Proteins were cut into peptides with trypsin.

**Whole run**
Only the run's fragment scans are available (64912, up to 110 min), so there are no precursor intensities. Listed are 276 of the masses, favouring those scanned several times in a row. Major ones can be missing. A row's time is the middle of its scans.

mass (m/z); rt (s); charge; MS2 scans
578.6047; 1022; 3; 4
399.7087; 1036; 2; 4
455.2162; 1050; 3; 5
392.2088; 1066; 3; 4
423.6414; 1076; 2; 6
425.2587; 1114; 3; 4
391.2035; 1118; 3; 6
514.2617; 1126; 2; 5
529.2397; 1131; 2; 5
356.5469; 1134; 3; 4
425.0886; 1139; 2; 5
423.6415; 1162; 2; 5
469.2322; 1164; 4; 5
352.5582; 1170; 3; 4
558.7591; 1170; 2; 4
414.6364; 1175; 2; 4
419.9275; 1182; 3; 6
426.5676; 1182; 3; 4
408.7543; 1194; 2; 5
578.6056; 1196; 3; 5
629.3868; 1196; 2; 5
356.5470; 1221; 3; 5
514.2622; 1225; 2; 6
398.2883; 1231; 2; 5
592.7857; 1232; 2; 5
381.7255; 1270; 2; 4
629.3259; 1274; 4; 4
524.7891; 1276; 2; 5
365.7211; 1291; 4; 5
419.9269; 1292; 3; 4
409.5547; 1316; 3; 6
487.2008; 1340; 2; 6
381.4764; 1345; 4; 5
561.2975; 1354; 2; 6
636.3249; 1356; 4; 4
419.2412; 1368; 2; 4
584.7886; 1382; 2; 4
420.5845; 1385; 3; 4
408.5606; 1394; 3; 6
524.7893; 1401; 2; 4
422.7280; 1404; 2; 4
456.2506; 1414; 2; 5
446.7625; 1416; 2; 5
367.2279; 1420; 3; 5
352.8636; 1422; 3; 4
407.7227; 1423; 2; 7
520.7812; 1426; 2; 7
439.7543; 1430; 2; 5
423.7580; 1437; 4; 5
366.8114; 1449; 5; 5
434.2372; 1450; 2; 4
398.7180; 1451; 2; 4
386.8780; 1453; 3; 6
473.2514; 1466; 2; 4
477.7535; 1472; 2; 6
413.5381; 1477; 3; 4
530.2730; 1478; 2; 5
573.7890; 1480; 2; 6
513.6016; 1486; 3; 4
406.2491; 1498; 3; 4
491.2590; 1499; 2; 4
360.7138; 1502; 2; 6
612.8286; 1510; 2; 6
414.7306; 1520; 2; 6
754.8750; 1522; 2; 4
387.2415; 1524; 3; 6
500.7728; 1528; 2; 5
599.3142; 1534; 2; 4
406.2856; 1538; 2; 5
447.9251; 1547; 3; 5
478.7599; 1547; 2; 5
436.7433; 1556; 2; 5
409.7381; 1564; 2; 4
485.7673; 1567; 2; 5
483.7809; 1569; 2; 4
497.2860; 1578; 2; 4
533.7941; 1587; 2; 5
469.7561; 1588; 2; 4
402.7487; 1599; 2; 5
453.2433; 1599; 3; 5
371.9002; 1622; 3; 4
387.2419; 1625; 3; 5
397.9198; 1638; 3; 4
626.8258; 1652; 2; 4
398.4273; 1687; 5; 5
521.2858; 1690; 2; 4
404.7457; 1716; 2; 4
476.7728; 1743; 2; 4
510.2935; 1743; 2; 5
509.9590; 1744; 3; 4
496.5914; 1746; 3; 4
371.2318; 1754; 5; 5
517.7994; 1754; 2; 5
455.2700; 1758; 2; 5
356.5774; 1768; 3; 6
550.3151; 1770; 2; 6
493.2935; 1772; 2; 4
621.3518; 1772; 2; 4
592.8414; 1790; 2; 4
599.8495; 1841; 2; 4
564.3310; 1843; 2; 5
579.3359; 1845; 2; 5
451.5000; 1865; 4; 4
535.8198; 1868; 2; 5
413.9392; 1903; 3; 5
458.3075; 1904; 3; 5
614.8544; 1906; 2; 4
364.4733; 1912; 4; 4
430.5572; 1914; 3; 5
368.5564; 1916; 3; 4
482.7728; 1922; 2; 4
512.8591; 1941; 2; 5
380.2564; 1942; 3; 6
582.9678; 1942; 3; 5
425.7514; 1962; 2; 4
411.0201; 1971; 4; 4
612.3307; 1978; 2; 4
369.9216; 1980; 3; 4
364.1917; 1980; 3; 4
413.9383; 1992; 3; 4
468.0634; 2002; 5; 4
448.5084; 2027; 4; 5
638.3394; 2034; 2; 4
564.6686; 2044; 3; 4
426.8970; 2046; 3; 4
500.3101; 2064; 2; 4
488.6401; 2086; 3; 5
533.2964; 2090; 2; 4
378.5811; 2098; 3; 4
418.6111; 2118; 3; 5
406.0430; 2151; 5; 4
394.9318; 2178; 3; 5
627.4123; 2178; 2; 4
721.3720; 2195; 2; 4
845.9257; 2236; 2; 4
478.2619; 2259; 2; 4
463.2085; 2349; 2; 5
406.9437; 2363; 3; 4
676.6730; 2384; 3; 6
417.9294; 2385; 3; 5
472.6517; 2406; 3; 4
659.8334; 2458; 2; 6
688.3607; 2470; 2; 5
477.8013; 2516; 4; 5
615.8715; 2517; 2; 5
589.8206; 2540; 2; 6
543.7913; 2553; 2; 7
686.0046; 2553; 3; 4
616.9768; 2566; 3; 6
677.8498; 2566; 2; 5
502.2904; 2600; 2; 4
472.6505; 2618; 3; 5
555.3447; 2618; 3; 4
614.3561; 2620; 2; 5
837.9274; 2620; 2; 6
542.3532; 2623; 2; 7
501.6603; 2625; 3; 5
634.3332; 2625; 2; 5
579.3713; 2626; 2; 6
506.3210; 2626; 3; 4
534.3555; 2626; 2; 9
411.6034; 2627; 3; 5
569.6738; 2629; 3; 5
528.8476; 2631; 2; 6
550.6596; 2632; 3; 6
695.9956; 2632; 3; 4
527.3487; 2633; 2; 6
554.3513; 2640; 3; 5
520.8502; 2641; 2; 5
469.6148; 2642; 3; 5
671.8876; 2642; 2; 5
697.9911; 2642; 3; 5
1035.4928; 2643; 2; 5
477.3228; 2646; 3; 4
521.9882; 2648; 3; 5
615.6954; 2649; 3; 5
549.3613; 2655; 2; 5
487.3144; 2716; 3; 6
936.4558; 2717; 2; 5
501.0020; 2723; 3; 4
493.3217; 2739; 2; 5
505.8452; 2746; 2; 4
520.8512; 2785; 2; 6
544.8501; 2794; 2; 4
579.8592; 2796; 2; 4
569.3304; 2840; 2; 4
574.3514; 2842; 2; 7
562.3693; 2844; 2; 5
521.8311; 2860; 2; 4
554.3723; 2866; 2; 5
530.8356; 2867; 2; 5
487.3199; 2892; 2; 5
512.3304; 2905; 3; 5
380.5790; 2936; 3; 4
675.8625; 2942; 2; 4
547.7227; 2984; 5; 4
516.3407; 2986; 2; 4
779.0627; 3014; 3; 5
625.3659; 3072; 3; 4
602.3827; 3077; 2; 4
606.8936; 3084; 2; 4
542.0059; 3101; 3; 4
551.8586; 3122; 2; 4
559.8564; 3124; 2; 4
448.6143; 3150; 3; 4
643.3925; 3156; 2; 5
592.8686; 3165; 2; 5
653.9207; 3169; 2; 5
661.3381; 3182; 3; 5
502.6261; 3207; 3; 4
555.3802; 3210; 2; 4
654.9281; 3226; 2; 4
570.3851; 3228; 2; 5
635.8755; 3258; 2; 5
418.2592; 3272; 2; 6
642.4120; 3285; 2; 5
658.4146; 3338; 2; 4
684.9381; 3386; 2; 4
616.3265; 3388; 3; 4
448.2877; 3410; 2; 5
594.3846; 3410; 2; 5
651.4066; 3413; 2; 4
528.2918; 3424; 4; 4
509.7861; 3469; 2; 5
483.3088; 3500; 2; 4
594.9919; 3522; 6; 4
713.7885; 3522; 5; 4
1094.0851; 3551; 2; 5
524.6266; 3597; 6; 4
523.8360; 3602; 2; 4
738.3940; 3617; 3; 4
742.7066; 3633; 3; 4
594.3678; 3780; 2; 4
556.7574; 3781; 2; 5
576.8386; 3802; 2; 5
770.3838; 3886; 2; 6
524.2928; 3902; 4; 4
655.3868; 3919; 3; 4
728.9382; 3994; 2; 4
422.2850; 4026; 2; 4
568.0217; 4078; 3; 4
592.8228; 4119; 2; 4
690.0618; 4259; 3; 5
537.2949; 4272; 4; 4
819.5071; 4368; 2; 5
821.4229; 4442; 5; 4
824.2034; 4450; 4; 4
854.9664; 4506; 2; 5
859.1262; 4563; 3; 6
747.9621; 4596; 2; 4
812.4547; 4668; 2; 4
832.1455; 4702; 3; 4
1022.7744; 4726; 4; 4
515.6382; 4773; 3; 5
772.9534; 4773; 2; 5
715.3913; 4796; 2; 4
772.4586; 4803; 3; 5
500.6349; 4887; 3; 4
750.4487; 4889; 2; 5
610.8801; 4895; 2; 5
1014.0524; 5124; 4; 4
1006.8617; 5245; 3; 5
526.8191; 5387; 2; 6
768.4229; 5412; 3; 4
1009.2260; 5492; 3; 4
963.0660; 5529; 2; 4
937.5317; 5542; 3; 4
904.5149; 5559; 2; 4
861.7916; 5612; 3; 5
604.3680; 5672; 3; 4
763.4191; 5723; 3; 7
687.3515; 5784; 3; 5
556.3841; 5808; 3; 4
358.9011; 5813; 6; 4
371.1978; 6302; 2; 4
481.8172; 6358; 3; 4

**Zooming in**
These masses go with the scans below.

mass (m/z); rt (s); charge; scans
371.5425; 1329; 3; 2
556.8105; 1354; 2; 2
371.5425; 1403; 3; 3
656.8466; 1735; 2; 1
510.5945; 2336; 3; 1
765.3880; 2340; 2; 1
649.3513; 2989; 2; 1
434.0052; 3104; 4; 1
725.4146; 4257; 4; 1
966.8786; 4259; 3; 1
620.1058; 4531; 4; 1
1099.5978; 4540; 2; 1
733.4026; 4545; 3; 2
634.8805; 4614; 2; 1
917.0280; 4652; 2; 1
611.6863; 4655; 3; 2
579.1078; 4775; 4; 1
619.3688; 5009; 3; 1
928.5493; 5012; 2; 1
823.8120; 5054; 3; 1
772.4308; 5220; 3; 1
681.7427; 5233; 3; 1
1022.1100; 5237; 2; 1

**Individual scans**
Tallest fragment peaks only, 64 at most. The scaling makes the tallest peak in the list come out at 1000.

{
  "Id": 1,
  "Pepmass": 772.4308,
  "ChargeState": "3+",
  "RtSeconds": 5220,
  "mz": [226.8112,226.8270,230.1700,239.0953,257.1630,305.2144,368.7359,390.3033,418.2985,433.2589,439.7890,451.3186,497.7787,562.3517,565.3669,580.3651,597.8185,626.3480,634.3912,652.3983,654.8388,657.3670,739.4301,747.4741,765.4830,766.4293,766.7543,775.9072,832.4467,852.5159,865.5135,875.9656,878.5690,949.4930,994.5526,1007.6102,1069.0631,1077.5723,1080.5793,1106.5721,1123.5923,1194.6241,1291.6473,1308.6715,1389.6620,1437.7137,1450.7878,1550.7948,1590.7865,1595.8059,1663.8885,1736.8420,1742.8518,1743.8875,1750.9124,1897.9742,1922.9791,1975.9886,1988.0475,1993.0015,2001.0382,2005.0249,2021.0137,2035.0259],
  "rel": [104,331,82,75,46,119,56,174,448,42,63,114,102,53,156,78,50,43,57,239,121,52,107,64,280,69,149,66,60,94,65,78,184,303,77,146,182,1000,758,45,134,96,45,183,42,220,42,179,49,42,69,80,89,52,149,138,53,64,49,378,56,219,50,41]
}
Fragment matches: cleaved tag at 305.2144, y3++ at 368.7359, a1 at 390.3033, b1 at 418.2985, y4++ at 433.2589, y5++ at 497.7787, int EK[+304.2071] at 562.3517, b2 at 565.3669, y7++ at 597.8185, b3-H2O at 634.3912, b3 at 652.3983, y8++ at 654.8388, b4-H2O at 747.4741, b4 at 765.4830, prec-H2O+++ at 766.4293, prec-NH3+++ at 766.7543, y10++ at 775.9072, y11++ at 832.4467, y4 at 865.5135, y12++ at 875.9656, b5 at 878.5690, y13++ at 949.4930, y5 at 994.5526, b6 at 1007.6102, y6-NH3 at 1106.5721, y6 at 1123.5923, y7 at 1194.6241, y8-NH3 at 1291.6473, y8 at 1308.6715, y9 at 1437.7137, b10 at 1450.7878, y10 at 1550.7948, y11 at 1663.8885, y12 at 1750.9124, y13 at 1897.9742
Sequence: [+304.2071]-IFSLLENAEEEK[+304.2071]ER, 99%

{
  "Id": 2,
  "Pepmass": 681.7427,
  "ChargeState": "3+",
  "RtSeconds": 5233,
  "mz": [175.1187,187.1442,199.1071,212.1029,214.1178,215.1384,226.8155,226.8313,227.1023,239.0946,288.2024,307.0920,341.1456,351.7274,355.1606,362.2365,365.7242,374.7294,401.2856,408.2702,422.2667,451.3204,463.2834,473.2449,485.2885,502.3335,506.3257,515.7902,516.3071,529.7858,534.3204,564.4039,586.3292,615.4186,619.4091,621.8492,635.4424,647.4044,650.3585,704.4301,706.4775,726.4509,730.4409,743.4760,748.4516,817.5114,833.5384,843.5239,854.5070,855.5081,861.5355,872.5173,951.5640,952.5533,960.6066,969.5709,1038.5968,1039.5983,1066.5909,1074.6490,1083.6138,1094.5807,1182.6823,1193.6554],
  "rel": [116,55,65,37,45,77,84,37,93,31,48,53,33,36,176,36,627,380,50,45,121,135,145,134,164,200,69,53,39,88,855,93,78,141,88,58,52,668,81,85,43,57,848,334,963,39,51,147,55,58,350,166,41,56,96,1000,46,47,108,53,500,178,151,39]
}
Fragment matches: y1 at 175.1187, int IT-CO at 187.1442, int PE-CO at 199.1071, int NP at 212.1029, int VN at 214.1178, int IT at 215.1384, int PE at 227.1023, y2 at 288.2024, int NPE at 341.1456, int PEQ at 355.1606, b1 at 362.2365, y3 at 401.2856, b2 at 463.2834, y8++ at 485.2885, y4 at 502.3335, a3 at 506.3257, b3-H2O at 516.3071, b3 at 534.3204, y5 at 615.4186, a4 at 619.4091, b4 at 647.4044, y6-NH3 at 726.4509, b5-H2O at 730.4409, y6 at 743.4760, b5 at 748.4516, a6 at 833.5384, b6-H2O at 843.5239, y7-H2O at 854.5070, y7-H2O isotope at 855.5081, b6 at 861.5355, y7 at 872.5173, y8-H2O at 951.5640, y8-NH3 at 952.5533, b7 at 960.6066, y8 at 969.5709, y9-NH3 at 1066.5909, b8 at 1074.6490, y9 at 1083.6138, y10 at 1182.6823
Sequence: [+304.2071]-GTAITLVNPEQLTLLR, 99%

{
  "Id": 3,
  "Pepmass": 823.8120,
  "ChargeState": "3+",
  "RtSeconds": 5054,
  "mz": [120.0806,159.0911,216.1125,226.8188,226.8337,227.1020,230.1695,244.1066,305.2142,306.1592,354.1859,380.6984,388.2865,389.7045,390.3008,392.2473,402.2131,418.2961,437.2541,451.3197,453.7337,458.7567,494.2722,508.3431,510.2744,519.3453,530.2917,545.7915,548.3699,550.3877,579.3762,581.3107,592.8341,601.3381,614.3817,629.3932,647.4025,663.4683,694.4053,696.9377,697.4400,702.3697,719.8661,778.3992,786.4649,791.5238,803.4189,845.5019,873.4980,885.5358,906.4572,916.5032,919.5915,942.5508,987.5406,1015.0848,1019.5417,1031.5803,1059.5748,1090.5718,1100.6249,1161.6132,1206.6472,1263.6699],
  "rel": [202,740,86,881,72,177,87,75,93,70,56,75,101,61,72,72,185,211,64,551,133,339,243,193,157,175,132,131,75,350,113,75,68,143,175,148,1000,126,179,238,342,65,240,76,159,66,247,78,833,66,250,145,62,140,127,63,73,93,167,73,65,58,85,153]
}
Fragment matches: cleaved tag at 305.2142, b1 at 392.2473, y1 at 451.3197, y2 at 614.3817, y4 at 786.4649, b5 at 803.4189, y5 at 885.5358, b6 at 916.5032, y6 at 942.5508, b7 at 987.5406, b8 at 1100.6249
Sequence: [+304.2071]-SPEANLALTVGGIGVTAYK[+304.2071], 90%
Probable second peptide in the scan: [+304.2071]-NSNSAQIAANYLQQIVK[+304.2071] [z=3] - y2 at 550.3877, y3 at 663.4683, b5 at 778.3992, y4 at 791.5238, b6 at 906.4572, y5 at 919.5915, b7 at 1019.5417, b8 at 1090.5718, b9 at 1161.6132

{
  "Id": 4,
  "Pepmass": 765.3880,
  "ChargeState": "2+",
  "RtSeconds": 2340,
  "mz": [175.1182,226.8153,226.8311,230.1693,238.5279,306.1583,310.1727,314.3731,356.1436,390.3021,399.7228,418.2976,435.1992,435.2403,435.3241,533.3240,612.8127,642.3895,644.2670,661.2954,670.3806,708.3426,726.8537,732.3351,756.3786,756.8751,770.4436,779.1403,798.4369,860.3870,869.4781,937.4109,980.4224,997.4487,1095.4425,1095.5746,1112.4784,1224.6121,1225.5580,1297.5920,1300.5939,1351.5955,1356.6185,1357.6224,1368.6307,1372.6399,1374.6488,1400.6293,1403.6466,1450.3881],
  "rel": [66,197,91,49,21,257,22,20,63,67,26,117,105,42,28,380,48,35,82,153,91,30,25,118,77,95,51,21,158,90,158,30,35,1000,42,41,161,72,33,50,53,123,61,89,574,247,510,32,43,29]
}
Fragment matches: y1 at 175.1182, y2 at 306.1583, int PEE at 356.1436, a1 at 390.3021, b1 at 418.2976, y3 at 435.1992, b5++ at 435.2403, b2 at 533.3240, b8++ at 612.8127, a3 at 642.3895, y5-NH3 at 644.2670, y5 at 661.2954, b3 at 670.3806, y6 at 732.3351, prec-H2O++ at 756.3786, prec-NH3++ at 756.8751, a4 at 770.4436, b4 at 798.4369, y7 at 860.3870, b5 at 869.4781, y8-NH3 at 980.4224, y8 at 997.4487, y9-NH3 at 1095.4425, b7 at 1095.5746, y9 at 1112.4784, b8 at 1224.6121
Sequence: [+304.2071]-LDHQAPEEMR, 99%

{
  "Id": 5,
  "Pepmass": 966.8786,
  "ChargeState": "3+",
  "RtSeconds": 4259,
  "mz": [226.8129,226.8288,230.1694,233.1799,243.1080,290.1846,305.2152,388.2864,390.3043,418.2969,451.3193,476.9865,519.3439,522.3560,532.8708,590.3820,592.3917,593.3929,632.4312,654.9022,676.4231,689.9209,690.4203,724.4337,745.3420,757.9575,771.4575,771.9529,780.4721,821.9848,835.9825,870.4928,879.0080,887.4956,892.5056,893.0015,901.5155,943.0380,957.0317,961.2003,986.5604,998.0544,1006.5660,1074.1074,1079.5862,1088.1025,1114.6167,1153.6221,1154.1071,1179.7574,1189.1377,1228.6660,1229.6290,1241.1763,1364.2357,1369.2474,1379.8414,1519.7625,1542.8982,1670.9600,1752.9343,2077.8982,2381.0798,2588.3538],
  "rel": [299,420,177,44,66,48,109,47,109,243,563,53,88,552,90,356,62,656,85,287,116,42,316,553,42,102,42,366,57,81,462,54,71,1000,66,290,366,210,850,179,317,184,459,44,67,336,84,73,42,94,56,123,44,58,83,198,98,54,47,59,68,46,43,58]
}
Fragment matches: int QN at 243.1080, cleaved tag at 305.2152, a1 at 390.3043, b1 at 418.2969, y1 at 451.3193, b2 at 519.3439, y2 at 522.3560, b4++ at 532.8708, b5++ at 590.3820, y3 at 593.3929, b3 at 632.4312, b6++ at 654.9022, b7++ at 690.4203, y4 at 724.4337, b8++ at 771.9529, b9++ at 835.9825, y5 at 887.4956, b10++ at 893.0015, b11++ at 957.0317, prec-NH3+++ at 961.2003, y6 at 986.5604, b12-NH3++ at 998.0544, b12++ at 1006.5660, b13-NH3++ at 1079.5862, b13++ at 1088.1025, y7 at 1114.6167, b14++ at 1153.6221, b5 at 1179.7574, b15++ at 1189.1377, y8 at 1228.6660, y16++ at 1241.1763, b7 at 1379.8414, b8 at 1542.8982, b9 at 1670.9600
Sequence: [+304.2071]-ITLK[+304.2071]DEAYQNQVYMAAK[+304.2071], 99%

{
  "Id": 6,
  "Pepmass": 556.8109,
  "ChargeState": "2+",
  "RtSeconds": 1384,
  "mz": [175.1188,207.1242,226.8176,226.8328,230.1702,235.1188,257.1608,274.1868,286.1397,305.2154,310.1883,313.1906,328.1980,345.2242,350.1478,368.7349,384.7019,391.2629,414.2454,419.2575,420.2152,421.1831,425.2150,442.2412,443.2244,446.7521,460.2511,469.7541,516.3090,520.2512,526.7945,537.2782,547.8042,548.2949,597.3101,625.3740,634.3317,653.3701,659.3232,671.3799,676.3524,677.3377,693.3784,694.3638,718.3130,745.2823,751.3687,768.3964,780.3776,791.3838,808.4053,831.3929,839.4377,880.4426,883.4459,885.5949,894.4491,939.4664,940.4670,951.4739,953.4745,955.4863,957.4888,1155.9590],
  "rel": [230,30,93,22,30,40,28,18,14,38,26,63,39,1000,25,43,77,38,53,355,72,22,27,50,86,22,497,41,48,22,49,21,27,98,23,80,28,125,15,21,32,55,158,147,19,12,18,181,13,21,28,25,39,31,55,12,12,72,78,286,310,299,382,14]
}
Fragment matches: y1 at 175.1188, int PH-CO at 207.1242, int PH at 235.1188, y2-NH3 at 257.1608, y2 at 274.1868, int N[+0.9840]AV at 286.1397, cleaved tag at 305.2154, y3-NH3 at 328.1980, y3 at 345.2242, int PHN[+0.9840] at 350.1478, b4++ at 384.7019, a1 at 391.2629, b1 at 419.2575, b5++ at 420.2152, int PHN[+0.9840]A at 421.1831, y4-H2O at 442.2412, y4-NH3 at 443.2244, y4 at 460.2511, b6++ at 469.7541, b2 at 516.3090, int PHN[+0.9840]AV at 520.2512, prec-H2O++ at 547.8042, prec-NH3++ at 548.2949, y5 at 597.3101, a3 at 625.3740, b3 at 653.3701, y6-NH3 at 677.3377, y6 at 694.3638, b4-NH3 at 751.3687, b4 at 768.3964, b5 at 839.4377
Sequence: [+304.2071]-NPHN[+0.9840]AVR, 99%

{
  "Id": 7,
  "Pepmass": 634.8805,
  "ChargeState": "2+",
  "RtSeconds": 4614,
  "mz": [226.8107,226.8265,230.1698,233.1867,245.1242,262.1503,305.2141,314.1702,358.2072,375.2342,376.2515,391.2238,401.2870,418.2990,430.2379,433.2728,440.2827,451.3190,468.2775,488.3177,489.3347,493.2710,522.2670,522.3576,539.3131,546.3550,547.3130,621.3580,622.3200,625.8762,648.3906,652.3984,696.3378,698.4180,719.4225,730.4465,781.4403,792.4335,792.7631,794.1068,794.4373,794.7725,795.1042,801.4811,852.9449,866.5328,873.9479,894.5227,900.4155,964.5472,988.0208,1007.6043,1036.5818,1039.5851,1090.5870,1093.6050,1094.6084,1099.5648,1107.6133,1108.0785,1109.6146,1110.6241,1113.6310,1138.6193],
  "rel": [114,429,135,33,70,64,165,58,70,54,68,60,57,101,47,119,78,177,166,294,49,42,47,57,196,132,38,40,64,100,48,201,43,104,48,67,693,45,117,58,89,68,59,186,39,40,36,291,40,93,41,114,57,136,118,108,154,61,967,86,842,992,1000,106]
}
Fragment matches: y2-NH3 at 245.1242, y2 at 262.1503, cleaved tag at 305.2141, int ALE at 314.1702, y3-NH3 at 358.2072, y3 at 375.2342, a1 at 440.2827, b1 at 468.2775, y4 at 488.3177, b2 at 539.3131, prec-H2O++ at 625.8762, b3 at 652.3984, y6 at 730.4465, b4 at 781.4403, y7 at 801.4811, a5 at 866.5328, b5 at 894.5227, b6 at 1007.6043
Sequence: [+304.2071]-YALEILSR, 99%

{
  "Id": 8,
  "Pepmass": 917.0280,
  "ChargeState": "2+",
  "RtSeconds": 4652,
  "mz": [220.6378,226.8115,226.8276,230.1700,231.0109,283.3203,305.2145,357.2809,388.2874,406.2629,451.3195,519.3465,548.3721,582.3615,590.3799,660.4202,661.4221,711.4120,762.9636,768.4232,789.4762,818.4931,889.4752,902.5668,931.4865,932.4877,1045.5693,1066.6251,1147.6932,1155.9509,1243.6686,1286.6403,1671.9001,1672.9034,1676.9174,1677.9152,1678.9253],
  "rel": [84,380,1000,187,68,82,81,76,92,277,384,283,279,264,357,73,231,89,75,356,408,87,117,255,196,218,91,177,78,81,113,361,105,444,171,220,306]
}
Fragment matches: cleaved tag at 305.2145, b1 at 406.2629, y1 at 451.3195, b2 at 519.3465, y2 at 582.3615, b3 at 590.3799, b4 at 661.4221, y3 at 711.4120, y4 at 768.4232, b5 at 789.4762, b6 at 902.5668, y5 at 931.4865, y5 isotope at 932.4877, y8 at 1243.6686
Sequence: [+304.2071]-TLAAQLYGEMK[+304.2071], 99%

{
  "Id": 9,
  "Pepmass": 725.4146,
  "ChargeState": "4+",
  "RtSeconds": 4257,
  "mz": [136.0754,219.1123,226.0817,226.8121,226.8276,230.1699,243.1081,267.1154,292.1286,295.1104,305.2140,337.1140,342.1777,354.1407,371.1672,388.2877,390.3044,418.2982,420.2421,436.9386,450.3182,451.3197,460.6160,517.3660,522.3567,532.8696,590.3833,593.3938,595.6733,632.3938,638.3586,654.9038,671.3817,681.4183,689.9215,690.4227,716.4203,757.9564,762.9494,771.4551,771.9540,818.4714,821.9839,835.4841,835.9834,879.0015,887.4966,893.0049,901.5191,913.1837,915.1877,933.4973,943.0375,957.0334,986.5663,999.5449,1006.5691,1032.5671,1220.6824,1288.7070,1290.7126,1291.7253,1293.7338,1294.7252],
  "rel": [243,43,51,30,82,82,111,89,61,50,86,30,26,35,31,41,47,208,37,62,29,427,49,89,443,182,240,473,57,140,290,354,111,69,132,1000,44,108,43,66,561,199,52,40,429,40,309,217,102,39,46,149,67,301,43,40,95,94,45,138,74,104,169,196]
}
The same neutral mass as scan 5, at another charge and at about the same time. The peaks in common include scan 5's b10++, b11++, b12++, y1, y2, y3, y5 and y6.
Fragment matches: imm Y at 136.0754, int QN at 243.1081, int YM-CO at 267.1154, int YQ at 292.1286, int YM at 295.1104, cleaved tag at 305.2140, int NQV at 342.1777, int QNQ at 371.1672, a1 at 390.3044, b1 at 418.2982, y1 at 451.3197, y2 at 522.3567, b4++ at 532.8696, b5++ at 590.3833, y3 at 593.3938, b6++ at 654.9038, b7-H2O++ at 681.4183, b7++ at 690.4227, b8-H2O++ at 762.9494, b8++ at 771.9540, b9++ at 835.9834, y5 at 887.4966, b10++ at 893.0049, b11++ at 957.0334, y6 at 986.5663, b12++ at 1006.5691
Sequence: [+304.2071]-ITLK[+304.2071]DEAYQNQVYMAAK[+304.2071], 90%

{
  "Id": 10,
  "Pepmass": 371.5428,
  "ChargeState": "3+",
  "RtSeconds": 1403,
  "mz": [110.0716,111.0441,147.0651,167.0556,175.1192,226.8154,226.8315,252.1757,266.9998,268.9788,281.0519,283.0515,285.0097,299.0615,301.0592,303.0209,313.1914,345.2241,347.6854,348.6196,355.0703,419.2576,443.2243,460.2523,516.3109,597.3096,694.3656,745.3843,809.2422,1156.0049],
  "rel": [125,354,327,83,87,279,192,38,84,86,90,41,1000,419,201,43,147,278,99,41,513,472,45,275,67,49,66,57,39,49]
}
Same neutral mass as scan 6, in a different charge state and at about the same time. The peaks in common include that scan's b1, b2, y1, y3, y4, y5 and y6.
Fragment matches: imm H at 110.0716, y1 at 175.1192, y3 at 345.2241, y6++ at 347.6854, b1 at 419.2576, y4-NH3 at 443.2243, y4 at 460.2523, b2 at 516.3109, y5 at 597.3096, y6 at 694.3656
Sequence: [+304.2071]-NPHN[+0.9840]AVR, 99%

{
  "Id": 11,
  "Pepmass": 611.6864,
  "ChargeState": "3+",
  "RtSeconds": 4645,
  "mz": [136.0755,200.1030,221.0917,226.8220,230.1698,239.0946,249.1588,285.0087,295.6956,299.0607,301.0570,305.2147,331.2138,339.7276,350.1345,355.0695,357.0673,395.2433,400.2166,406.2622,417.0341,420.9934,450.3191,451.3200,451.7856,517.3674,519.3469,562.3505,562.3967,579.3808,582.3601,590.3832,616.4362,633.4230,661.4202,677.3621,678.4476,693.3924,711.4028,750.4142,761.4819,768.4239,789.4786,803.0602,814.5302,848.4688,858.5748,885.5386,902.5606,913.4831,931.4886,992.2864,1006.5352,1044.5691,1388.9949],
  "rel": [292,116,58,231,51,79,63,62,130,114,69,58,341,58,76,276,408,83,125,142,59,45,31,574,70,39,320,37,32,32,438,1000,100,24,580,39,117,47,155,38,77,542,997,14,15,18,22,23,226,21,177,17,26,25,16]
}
The same neutral mass as scan 8, in a different charge state and at about the same time. Recurring here: that scan's b4, b5, b6, y1, y2, y3, y4 and y5.
Fragment matches: imm Y at 136.0755, int AQ at 200.1030, int YG at 221.0917, cleaved tag at 305.2147, int YGE at 350.1345, b1 at 406.2622, y1 at 451.3200, b2 at 519.3469, y2 at 582.3601, b3 at 590.3832, a4 at 633.4230, b4 at 661.4202, y3-H2O at 693.3924, y3 at 711.4028, y4-H2O at 750.4142, a5 at 761.4819, y4 at 768.4239, b5 at 789.4786, b6-NH3 at 885.5386, b6 at 902.5606, y5-H2O at 913.4831, y5 at 931.4886, y6 at 1044.5691
Sequence: [+304.2071]-TLAAQLYGEMK[+304.2071], 99%

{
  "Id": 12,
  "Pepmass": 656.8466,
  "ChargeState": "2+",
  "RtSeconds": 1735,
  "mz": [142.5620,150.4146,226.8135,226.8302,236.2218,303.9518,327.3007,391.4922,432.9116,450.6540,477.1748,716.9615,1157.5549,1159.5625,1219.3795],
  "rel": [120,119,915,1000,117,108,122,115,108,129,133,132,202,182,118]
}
Fragment matches: -
Sequence: unassigned

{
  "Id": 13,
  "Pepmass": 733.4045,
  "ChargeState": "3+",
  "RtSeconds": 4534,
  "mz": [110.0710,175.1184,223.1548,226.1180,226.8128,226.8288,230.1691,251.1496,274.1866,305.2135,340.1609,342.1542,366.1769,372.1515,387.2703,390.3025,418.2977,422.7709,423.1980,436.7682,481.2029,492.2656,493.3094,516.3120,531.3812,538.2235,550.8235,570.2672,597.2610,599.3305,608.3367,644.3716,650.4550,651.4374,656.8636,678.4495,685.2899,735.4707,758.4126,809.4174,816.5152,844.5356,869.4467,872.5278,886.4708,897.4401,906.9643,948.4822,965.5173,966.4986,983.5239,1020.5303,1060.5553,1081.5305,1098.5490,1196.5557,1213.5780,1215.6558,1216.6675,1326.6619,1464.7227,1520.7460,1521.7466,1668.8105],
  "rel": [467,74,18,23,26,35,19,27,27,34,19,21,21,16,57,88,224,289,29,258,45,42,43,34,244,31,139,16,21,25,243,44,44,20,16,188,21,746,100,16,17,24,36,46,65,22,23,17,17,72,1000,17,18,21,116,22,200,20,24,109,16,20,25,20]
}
Fragment matches: imm H at 110.0710, y1 at 175.1184, int HL-CO at 223.1548, int PQ at 226.1180, int HL at 251.1496, y2 at 274.1866, cleaved tag at 305.2135, int PQN at 340.1609, int FGH at 342.1542, int HLD at 366.1769, int NQE at 372.1515, y3 at 387.2703, a1 at 390.3025, b1 at 418.2977, int GHLD at 423.1980, b5++ at 436.7682, int HLDD at 481.2029, y8++ at 492.2656, b6++ at 493.3094, y4 at 516.3120, b2 at 531.3812, b7++ at 550.8235, int PQNQE at 597.2610, b8-H2O++ at 599.3305, b8++ at 608.3367, y5 at 644.3716, a3 at 650.4550, b9++ at 656.8636, b3 at 678.4495, b4 at 735.4707, y6 at 758.4126, a5 at 844.5356, y7-NH3 at 869.4467, b5 at 872.5278, y7 at 886.4708, y8-H2O at 965.5173, y8-NH3 at 966.4986, y8 at 983.5239, y9-NH3 at 1081.5305, y9 at 1098.5490, y10-NH3 at 1196.5557, y10 at 1213.5780, b8 at 1215.6558, b8 isotope at 1216.6675, y11 at 1326.6619, y13 at 1520.7460, y13 isotope at 1521.7466
Sequence: [+304.2071]-ILFGHLDDPQNQELVR, 90%

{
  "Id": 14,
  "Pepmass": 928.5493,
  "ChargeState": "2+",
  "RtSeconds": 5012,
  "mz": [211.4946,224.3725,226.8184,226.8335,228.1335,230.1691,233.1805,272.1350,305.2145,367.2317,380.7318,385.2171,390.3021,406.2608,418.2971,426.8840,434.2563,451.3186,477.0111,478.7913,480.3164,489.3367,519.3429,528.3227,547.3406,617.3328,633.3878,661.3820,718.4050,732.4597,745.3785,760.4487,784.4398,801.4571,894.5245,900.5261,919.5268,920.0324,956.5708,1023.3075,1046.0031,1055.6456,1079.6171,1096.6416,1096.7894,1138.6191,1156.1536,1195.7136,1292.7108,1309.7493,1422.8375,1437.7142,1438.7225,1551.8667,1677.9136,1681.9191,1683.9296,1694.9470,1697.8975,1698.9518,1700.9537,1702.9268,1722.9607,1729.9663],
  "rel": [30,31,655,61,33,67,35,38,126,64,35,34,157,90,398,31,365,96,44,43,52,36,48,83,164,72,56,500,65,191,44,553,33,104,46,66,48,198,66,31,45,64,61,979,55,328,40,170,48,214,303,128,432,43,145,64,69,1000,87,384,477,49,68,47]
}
Fragment matches: int LN at 228.1335, y2-NH3 at 272.1350, cleaved tag at 305.2145, int PVVA at 367.2317, y3-NH3 at 385.2171, a1 at 406.2608, b1 at 434.2563, int PVVAL at 480.3164, a2 at 519.3429, b2 at 547.3406, y5 at 617.3328, a3 at 633.3878, b3 at 661.3820, a4 at 732.4597, b4 at 760.4487, y7-NH3 at 784.4398, y7 at 801.4571, y8 at 900.5261, prec-NH3++ at 920.0324, b6 at 956.5708, b7 at 1055.6456, y10-NH3 at 1079.6171, y10 at 1096.6416, y11 at 1195.7136, y12-NH3 at 1292.7108, y12 at 1309.7493, y13 at 1422.8375
Sequence: [+304.2071]-ELNVPVVALSQLNR, 99%

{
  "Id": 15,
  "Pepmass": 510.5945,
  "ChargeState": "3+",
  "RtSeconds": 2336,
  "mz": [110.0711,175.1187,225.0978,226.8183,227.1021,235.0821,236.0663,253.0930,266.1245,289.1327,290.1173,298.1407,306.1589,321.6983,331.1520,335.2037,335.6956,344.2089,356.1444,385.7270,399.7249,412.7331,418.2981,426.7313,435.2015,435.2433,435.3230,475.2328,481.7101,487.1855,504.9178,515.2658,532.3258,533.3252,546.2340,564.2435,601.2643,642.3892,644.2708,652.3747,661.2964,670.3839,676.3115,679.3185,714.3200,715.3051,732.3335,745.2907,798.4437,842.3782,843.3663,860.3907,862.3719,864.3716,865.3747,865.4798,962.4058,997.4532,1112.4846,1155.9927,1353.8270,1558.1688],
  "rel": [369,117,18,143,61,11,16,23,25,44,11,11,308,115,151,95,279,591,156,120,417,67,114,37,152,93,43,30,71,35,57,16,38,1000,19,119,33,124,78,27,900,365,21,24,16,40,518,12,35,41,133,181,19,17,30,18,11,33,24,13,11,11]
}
Same neutral mass as scan 4, in a different charge state and at about the same time. The peaks in common include scan 4's y1, y2, y3, y5, y6, y7, y8 and y9.
Fragment matches: imm H at 110.0711, y1 at 175.1187, int DH-CO at 225.0978, int PE at 227.1021, int DH at 253.0930, int HQ at 266.1245, y2-NH3 at 289.1327, int APE at 298.1407, y2 at 306.1589, y5++ at 331.1520, b3++ at 335.6956, int PEE at 356.1444, b4++ at 399.7249, b1 at 418.2981, b5-NH3++ at 426.7313, y3 at 435.2015, b5++ at 435.2433, int PEEM at 487.1855, prec-NH3+++ at 504.9178, b2 at 533.3252, y4-H2O at 546.2340, y4 at 564.2435, a3 at 642.3892, y5-NH3 at 644.2708, b3-H2O at 652.3747, y5 at 661.2964, b3 at 670.3839, y6-H2O at 714.3200, y6-NH3 at 715.3051, y6 at 732.3335, b4 at 798.4437, y7-H2O at 842.3782, y7-NH3 at 843.3663, y7 at 860.3907, y8 at 997.4532, y9 at 1112.4846
Sequence: [+304.2071]-LDHQAPEEMR, 99%

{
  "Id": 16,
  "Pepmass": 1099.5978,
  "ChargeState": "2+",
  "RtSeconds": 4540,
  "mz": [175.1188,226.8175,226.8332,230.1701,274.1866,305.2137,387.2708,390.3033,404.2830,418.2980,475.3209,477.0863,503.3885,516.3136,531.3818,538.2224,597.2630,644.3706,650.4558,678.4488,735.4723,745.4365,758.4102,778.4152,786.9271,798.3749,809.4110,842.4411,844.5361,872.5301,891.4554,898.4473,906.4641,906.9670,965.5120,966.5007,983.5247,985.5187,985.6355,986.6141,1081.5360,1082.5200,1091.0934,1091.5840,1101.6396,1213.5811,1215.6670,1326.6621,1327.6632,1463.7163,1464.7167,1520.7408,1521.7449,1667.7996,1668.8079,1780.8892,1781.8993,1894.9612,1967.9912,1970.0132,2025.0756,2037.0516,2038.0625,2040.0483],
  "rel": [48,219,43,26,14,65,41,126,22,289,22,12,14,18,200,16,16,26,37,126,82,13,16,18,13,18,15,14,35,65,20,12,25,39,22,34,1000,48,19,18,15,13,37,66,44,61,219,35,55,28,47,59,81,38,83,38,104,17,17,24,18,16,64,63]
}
Same neutral mass as scan 13, at another charge and at about the same time. Recurring here: that scan's y3, y4, y5, y6, y8, y10, y11 and y13.
Fragment matches: y1 at 175.1188, y2 at 274.1866, cleaved tag at 305.2137, y3 at 387.2708, a1 at 390.3033, b1 at 418.2980, a2 at 503.3885, y4 at 516.3136, b2 at 531.3818, int PQNQE at 597.2630, y5 at 644.3706, a3 at 650.4558, b3 at 678.4488, b4 at 735.4723, y6 at 758.4102, a5 at 844.5361, b5 at 872.5301, b13++ at 906.4641, b13++ isotope at 906.9670, y8-H2O at 965.5120, y8-NH3 at 966.5007, y8 at 983.5247, y10 at 1213.5811, b8 at 1215.6670, y11 at 1326.6621, y11 isotope at 1327.6632, y12 at 1463.7163, y12 isotope at 1464.7167, y13 at 1520.7408, y13 isotope at 1521.7449, y14 at 1667.7996, y15 at 1780.8892
Sequence: [+304.2071]-ILFGHLDDPQNQELVR, 99%

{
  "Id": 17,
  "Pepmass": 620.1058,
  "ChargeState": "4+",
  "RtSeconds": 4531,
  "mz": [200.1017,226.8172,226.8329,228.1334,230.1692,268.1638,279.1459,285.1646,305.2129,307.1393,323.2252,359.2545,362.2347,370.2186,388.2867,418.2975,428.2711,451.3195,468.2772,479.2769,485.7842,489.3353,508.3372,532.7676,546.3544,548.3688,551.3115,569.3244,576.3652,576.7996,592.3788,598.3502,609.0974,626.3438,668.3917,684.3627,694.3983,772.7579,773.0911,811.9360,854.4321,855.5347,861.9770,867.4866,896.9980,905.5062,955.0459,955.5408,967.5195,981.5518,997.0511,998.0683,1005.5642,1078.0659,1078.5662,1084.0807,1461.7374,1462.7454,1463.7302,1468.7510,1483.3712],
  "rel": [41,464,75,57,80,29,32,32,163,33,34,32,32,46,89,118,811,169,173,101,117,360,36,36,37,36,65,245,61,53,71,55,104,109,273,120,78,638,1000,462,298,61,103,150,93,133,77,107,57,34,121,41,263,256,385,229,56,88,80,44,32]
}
Fragment matches: cleaved tag at 305.2129, y4++ at 428.2711, b1 at 468.2772, y5++ at 485.7842, b2-H2O at 551.3115, b2 at 569.3244, b3 at 668.3917, y8-NH3++ at 684.3627, b11++ at 811.9360, y4 at 855.5347, b5 at 867.4866, y12-NH3++ at 896.9980, y12++ at 905.5062, y13++ at 955.0459, y13++ isotope at 955.5408, y14-NH3++ at 997.0511, y14++ at 1005.5642
Sequence: [+304.2071]-YTVAQLLEREDFTK[+304.2071]R, 90%

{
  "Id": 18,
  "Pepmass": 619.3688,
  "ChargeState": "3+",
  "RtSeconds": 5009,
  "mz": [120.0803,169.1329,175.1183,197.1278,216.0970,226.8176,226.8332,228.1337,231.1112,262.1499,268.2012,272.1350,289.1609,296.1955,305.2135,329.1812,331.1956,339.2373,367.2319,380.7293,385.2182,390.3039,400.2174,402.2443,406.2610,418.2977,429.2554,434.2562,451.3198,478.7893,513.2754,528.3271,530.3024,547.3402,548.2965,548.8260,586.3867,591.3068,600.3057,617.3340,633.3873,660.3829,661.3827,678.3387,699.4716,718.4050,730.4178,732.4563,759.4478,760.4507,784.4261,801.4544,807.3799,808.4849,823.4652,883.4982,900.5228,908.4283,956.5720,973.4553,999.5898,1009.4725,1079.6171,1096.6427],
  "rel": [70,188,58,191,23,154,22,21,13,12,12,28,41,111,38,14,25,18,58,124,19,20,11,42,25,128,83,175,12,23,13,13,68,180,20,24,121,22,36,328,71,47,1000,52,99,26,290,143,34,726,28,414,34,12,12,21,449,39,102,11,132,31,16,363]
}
Same neutral mass as scan 14, at another charge and at about the same time. Shared peaks include that scan's b2, b3, b4, b6, y5, y7, y8 and y10.
Fragment matches: int VP-CO at 169.1329, y1 at 175.1183, int VP at 197.1278, int SQ at 216.0970, int LN at 228.1337, y2-NH3 at 272.1350, y2 at 289.1609, int VPV at 296.1955, cleaved tag at 305.2135, int LSQ at 329.1812, int PVVA at 367.2319, y3-NH3 at 385.2182, int ALSQ at 400.2174, y3 at 402.2443, a1 at 406.2610, b1 at 434.2562, y4-NH3 at 513.2754, y4 at 530.3024, b2 at 547.3402, y10++ at 548.8260, y5-NH3 at 600.3057, y5 at 617.3340, a3 at 633.3873, b3 at 661.3827, y6 at 730.4178, a4 at 732.4563, b4 at 760.4507, y7-NH3 at 784.4261, y7 at 801.4544, y8-NH3 at 883.4982, y8 at 900.5228, b6 at 956.5720, y9 at 999.5898, y10-NH3 at 1079.6171, y10 at 1096.6427
Sequence: [+304.2071]-ELNVPVVALSQLNR, 99%
Probable second peptide in the scan: [+304.2071]-IPALFTTESSELSR [z=3] - y2 at 262.1499, b3 at 586.3867, y5 at 591.3068, y6 at 678.3387, b4 at 699.4716, y7 at 807.3799, y8 at 908.4283, y9 at 1009.4725

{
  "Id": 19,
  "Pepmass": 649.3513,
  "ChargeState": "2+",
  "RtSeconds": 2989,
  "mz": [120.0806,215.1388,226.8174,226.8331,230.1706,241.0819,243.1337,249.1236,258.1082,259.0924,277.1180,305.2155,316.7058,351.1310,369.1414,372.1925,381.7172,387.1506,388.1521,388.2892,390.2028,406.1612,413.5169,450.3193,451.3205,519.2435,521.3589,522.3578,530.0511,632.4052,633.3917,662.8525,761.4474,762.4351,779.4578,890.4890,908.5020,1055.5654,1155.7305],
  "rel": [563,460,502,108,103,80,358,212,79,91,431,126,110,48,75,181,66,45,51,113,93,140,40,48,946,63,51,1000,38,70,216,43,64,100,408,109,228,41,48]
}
Fragment matches: imm F at 120.0806, a2 at 215.1388, int EE-H2O at 241.0819, b2 at 243.1337, int FE-CO at 249.1236, int EQ at 258.1082, int EE at 259.0924, int FE at 277.1180, cleaved tag at 305.2155, int EEQ-H2O at 369.1414, b3-H2O at 372.1925, y4-NH3++ at 381.7172, int EEQ at 387.1506, int FEE-H2O at 388.1521, b3 at 390.2028, int FEE at 406.1612, y1 at 451.3205, b4 at 519.2435, y2 at 522.3578, y3-H2O at 632.4052, y3-NH3 at 633.3917, y4-H2O at 761.4474, y4-NH3 at 762.4351, y4 at 779.4578, y5-H2O at 890.4890, y5 at 908.5020, y6 at 1055.5654
Sequence: ELFEEQAK[+304.2071], 99%

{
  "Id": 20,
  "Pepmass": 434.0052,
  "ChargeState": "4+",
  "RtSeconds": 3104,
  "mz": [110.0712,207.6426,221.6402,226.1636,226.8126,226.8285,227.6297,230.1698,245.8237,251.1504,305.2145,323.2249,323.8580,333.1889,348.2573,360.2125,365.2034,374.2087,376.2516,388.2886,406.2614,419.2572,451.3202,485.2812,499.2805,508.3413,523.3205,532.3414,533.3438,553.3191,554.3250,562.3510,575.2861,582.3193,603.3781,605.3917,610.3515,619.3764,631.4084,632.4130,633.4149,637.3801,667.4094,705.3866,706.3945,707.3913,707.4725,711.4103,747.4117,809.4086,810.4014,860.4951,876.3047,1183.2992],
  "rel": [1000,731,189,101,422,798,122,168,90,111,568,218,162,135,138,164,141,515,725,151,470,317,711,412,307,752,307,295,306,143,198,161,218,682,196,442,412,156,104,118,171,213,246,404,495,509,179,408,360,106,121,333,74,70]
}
Fragment matches: imm H at 110.0712, y1++ at 226.1636, int HL at 251.1504, cleaved tag at 305.2145, b6+++ at 333.1889, a1 at 348.2573, y4-NH3++ at 360.2125, b4-H2O++ at 365.2034, b4++ at 374.2087, b1 at 376.2516, y1 at 451.3202, b6++ at 499.2805, y2 at 508.3413, b2 at 523.3205, b3 at 610.3515, y3-H2O at 619.3764, y3 at 637.3801, b4 at 747.4117, b5 at 860.4951
Sequence: [+304.2071]-AFSHLHVEGK[+304.2071], 99%

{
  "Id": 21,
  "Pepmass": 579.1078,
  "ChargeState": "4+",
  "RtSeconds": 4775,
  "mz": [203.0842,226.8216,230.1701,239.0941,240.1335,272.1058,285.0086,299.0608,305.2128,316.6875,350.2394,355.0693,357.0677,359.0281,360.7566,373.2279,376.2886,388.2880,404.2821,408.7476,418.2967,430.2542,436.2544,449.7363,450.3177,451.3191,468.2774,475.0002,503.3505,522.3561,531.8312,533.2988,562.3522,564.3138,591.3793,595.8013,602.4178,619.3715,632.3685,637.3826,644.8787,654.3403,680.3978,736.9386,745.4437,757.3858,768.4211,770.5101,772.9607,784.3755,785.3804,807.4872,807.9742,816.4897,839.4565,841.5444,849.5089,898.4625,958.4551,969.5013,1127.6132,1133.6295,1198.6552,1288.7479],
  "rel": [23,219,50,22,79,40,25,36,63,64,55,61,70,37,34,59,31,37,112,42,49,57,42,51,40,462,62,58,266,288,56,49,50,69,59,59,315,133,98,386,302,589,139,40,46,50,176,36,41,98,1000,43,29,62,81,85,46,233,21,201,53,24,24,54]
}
Fragment matches: int PAA at 240.1335, cleaved tag at 305.2128, y3++ at 360.7566, a1 at 376.2886, b1 at 404.2821, y8+++ at 430.2542, b2 at 503.3505, y6++ at 531.8312, b3 at 602.4178, y15+++ at 637.3826, y8++ at 644.8787, y9++ at 680.3978, y10++ at 736.9386, b5 at 770.5101, y12++ at 807.9742, b6 at 841.5444, y8 at 1288.7479
Sequence: [+304.2071]-VVVPAAIAPEINDK[+304.2071]IR, 99%

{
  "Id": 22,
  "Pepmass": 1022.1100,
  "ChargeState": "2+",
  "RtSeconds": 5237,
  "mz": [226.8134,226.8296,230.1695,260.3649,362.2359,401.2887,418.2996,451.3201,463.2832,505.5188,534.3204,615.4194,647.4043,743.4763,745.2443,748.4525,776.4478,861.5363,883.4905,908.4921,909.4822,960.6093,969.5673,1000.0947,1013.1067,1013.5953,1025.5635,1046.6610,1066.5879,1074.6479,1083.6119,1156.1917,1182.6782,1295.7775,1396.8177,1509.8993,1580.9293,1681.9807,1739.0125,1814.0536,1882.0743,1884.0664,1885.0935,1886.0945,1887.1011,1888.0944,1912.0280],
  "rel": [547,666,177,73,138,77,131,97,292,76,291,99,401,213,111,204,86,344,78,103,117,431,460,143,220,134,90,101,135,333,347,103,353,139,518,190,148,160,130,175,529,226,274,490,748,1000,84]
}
Same neutral mass as scan 2, at another charge and at about the same time. Shared peaks include scan 2's b7, b8, y3, y5, y6, y8, y9 and y10.
Fragment matches: b1 at 362.2359, y3 at 401.2887, b2 at 463.2832, b3 at 534.3204, y5 at 615.4194, b4 at 647.4043, y6 at 743.4763, b5 at 748.4525, b6 at 861.5363, b7 at 960.6093, y8 at 969.5673, prec-H2O++ at 1013.1067, prec-NH3++ at 1013.5953, y9-NH3 at 1066.5879, b8 at 1074.6479, y9 at 1083.6119, y10 at 1182.6782, y11 at 1295.7775, y12 at 1396.8177, y13 at 1509.8993, y14 at 1580.9293, y15 at 1681.9807
Sequence: [+304.2071]-GTAITLVNPEQLTLLR, 99%

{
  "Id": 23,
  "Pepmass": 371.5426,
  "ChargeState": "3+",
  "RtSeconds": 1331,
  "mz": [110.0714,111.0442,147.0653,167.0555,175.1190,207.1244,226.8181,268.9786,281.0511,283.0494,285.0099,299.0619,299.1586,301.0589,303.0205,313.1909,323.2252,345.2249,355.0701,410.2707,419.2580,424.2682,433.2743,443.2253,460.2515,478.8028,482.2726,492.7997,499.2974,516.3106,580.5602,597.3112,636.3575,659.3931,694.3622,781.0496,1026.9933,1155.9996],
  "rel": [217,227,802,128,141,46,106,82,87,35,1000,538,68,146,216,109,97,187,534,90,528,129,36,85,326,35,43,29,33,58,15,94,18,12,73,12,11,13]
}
The same precursor as scan 10. The peaks in common include that scan's b1, b2, y1, y3, y4, y5 and y6.
Fragment matches: imm H at 110.0714, y1 at 175.1190, y5++ at 299.1586, y3 at 345.2249, b1 at 419.2580, y4-NH3 at 443.2253, y4 at 460.2515, b2 at 516.3106, y5 at 597.3112, y6 at 694.3622
Sequence: [+304.2071]-NPHN[+0.9840]AVR, 99%

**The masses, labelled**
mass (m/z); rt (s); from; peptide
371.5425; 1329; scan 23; [+304.2071]-NPHN[+0.9840]AVR
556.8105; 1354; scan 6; [+304.2071]-NPHN[+0.9840]AVR
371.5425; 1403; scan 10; [+304.2071]-NPHN[+0.9840]AVR
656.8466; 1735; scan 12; not assigned
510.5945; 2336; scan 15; [+304.2071]-LDHQAPEEMR
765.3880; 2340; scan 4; [+304.2071]-LDHQAPEEMR
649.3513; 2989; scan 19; ELFEEQAK[+304.2071]
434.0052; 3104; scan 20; [+304.2071]-AFSHLHVEGK[+304.2071]
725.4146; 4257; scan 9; [+304.2071]-ITLK[+304.2071]DEAYQNQVYMAAK[+304.2071]
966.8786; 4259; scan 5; [+304.2071]-ITLK[+304.2071]DEAYQNQVYMAAK[+304.2071]
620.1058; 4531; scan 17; [+304.2071]-YTVAQLLEREDFTK[+304.2071]R
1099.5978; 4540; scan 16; [+304.2071]-ILFGHLDDPQNQELVR
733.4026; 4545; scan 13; [+304.2071]-ILFGHLDDPQNQELVR
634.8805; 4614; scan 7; [+304.2071]-YALEILSR
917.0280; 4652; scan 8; [+304.2071]-TLAAQLYGEMK[+304.2071]
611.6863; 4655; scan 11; [+304.2071]-TLAAQLYGEMK[+304.2071]
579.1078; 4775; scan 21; [+304.2071]-VVVPAAIAPEINDK[+304.2071]IR
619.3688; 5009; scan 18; [+304.2071]-ELNVPVVALSQLNR
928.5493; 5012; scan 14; [+304.2071]-ELNVPVVALSQLNR
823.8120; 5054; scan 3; [+304.2071]-SPEANLALTVGGIGVTAYK[+304.2071]
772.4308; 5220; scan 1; [+304.2071]-IFSLLENAEEEK[+304.2071]ER
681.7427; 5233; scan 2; [+304.2071]-GTAITLVNPEQLTLLR
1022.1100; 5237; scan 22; [+304.2071]-GTAITLVNPEQLTLLR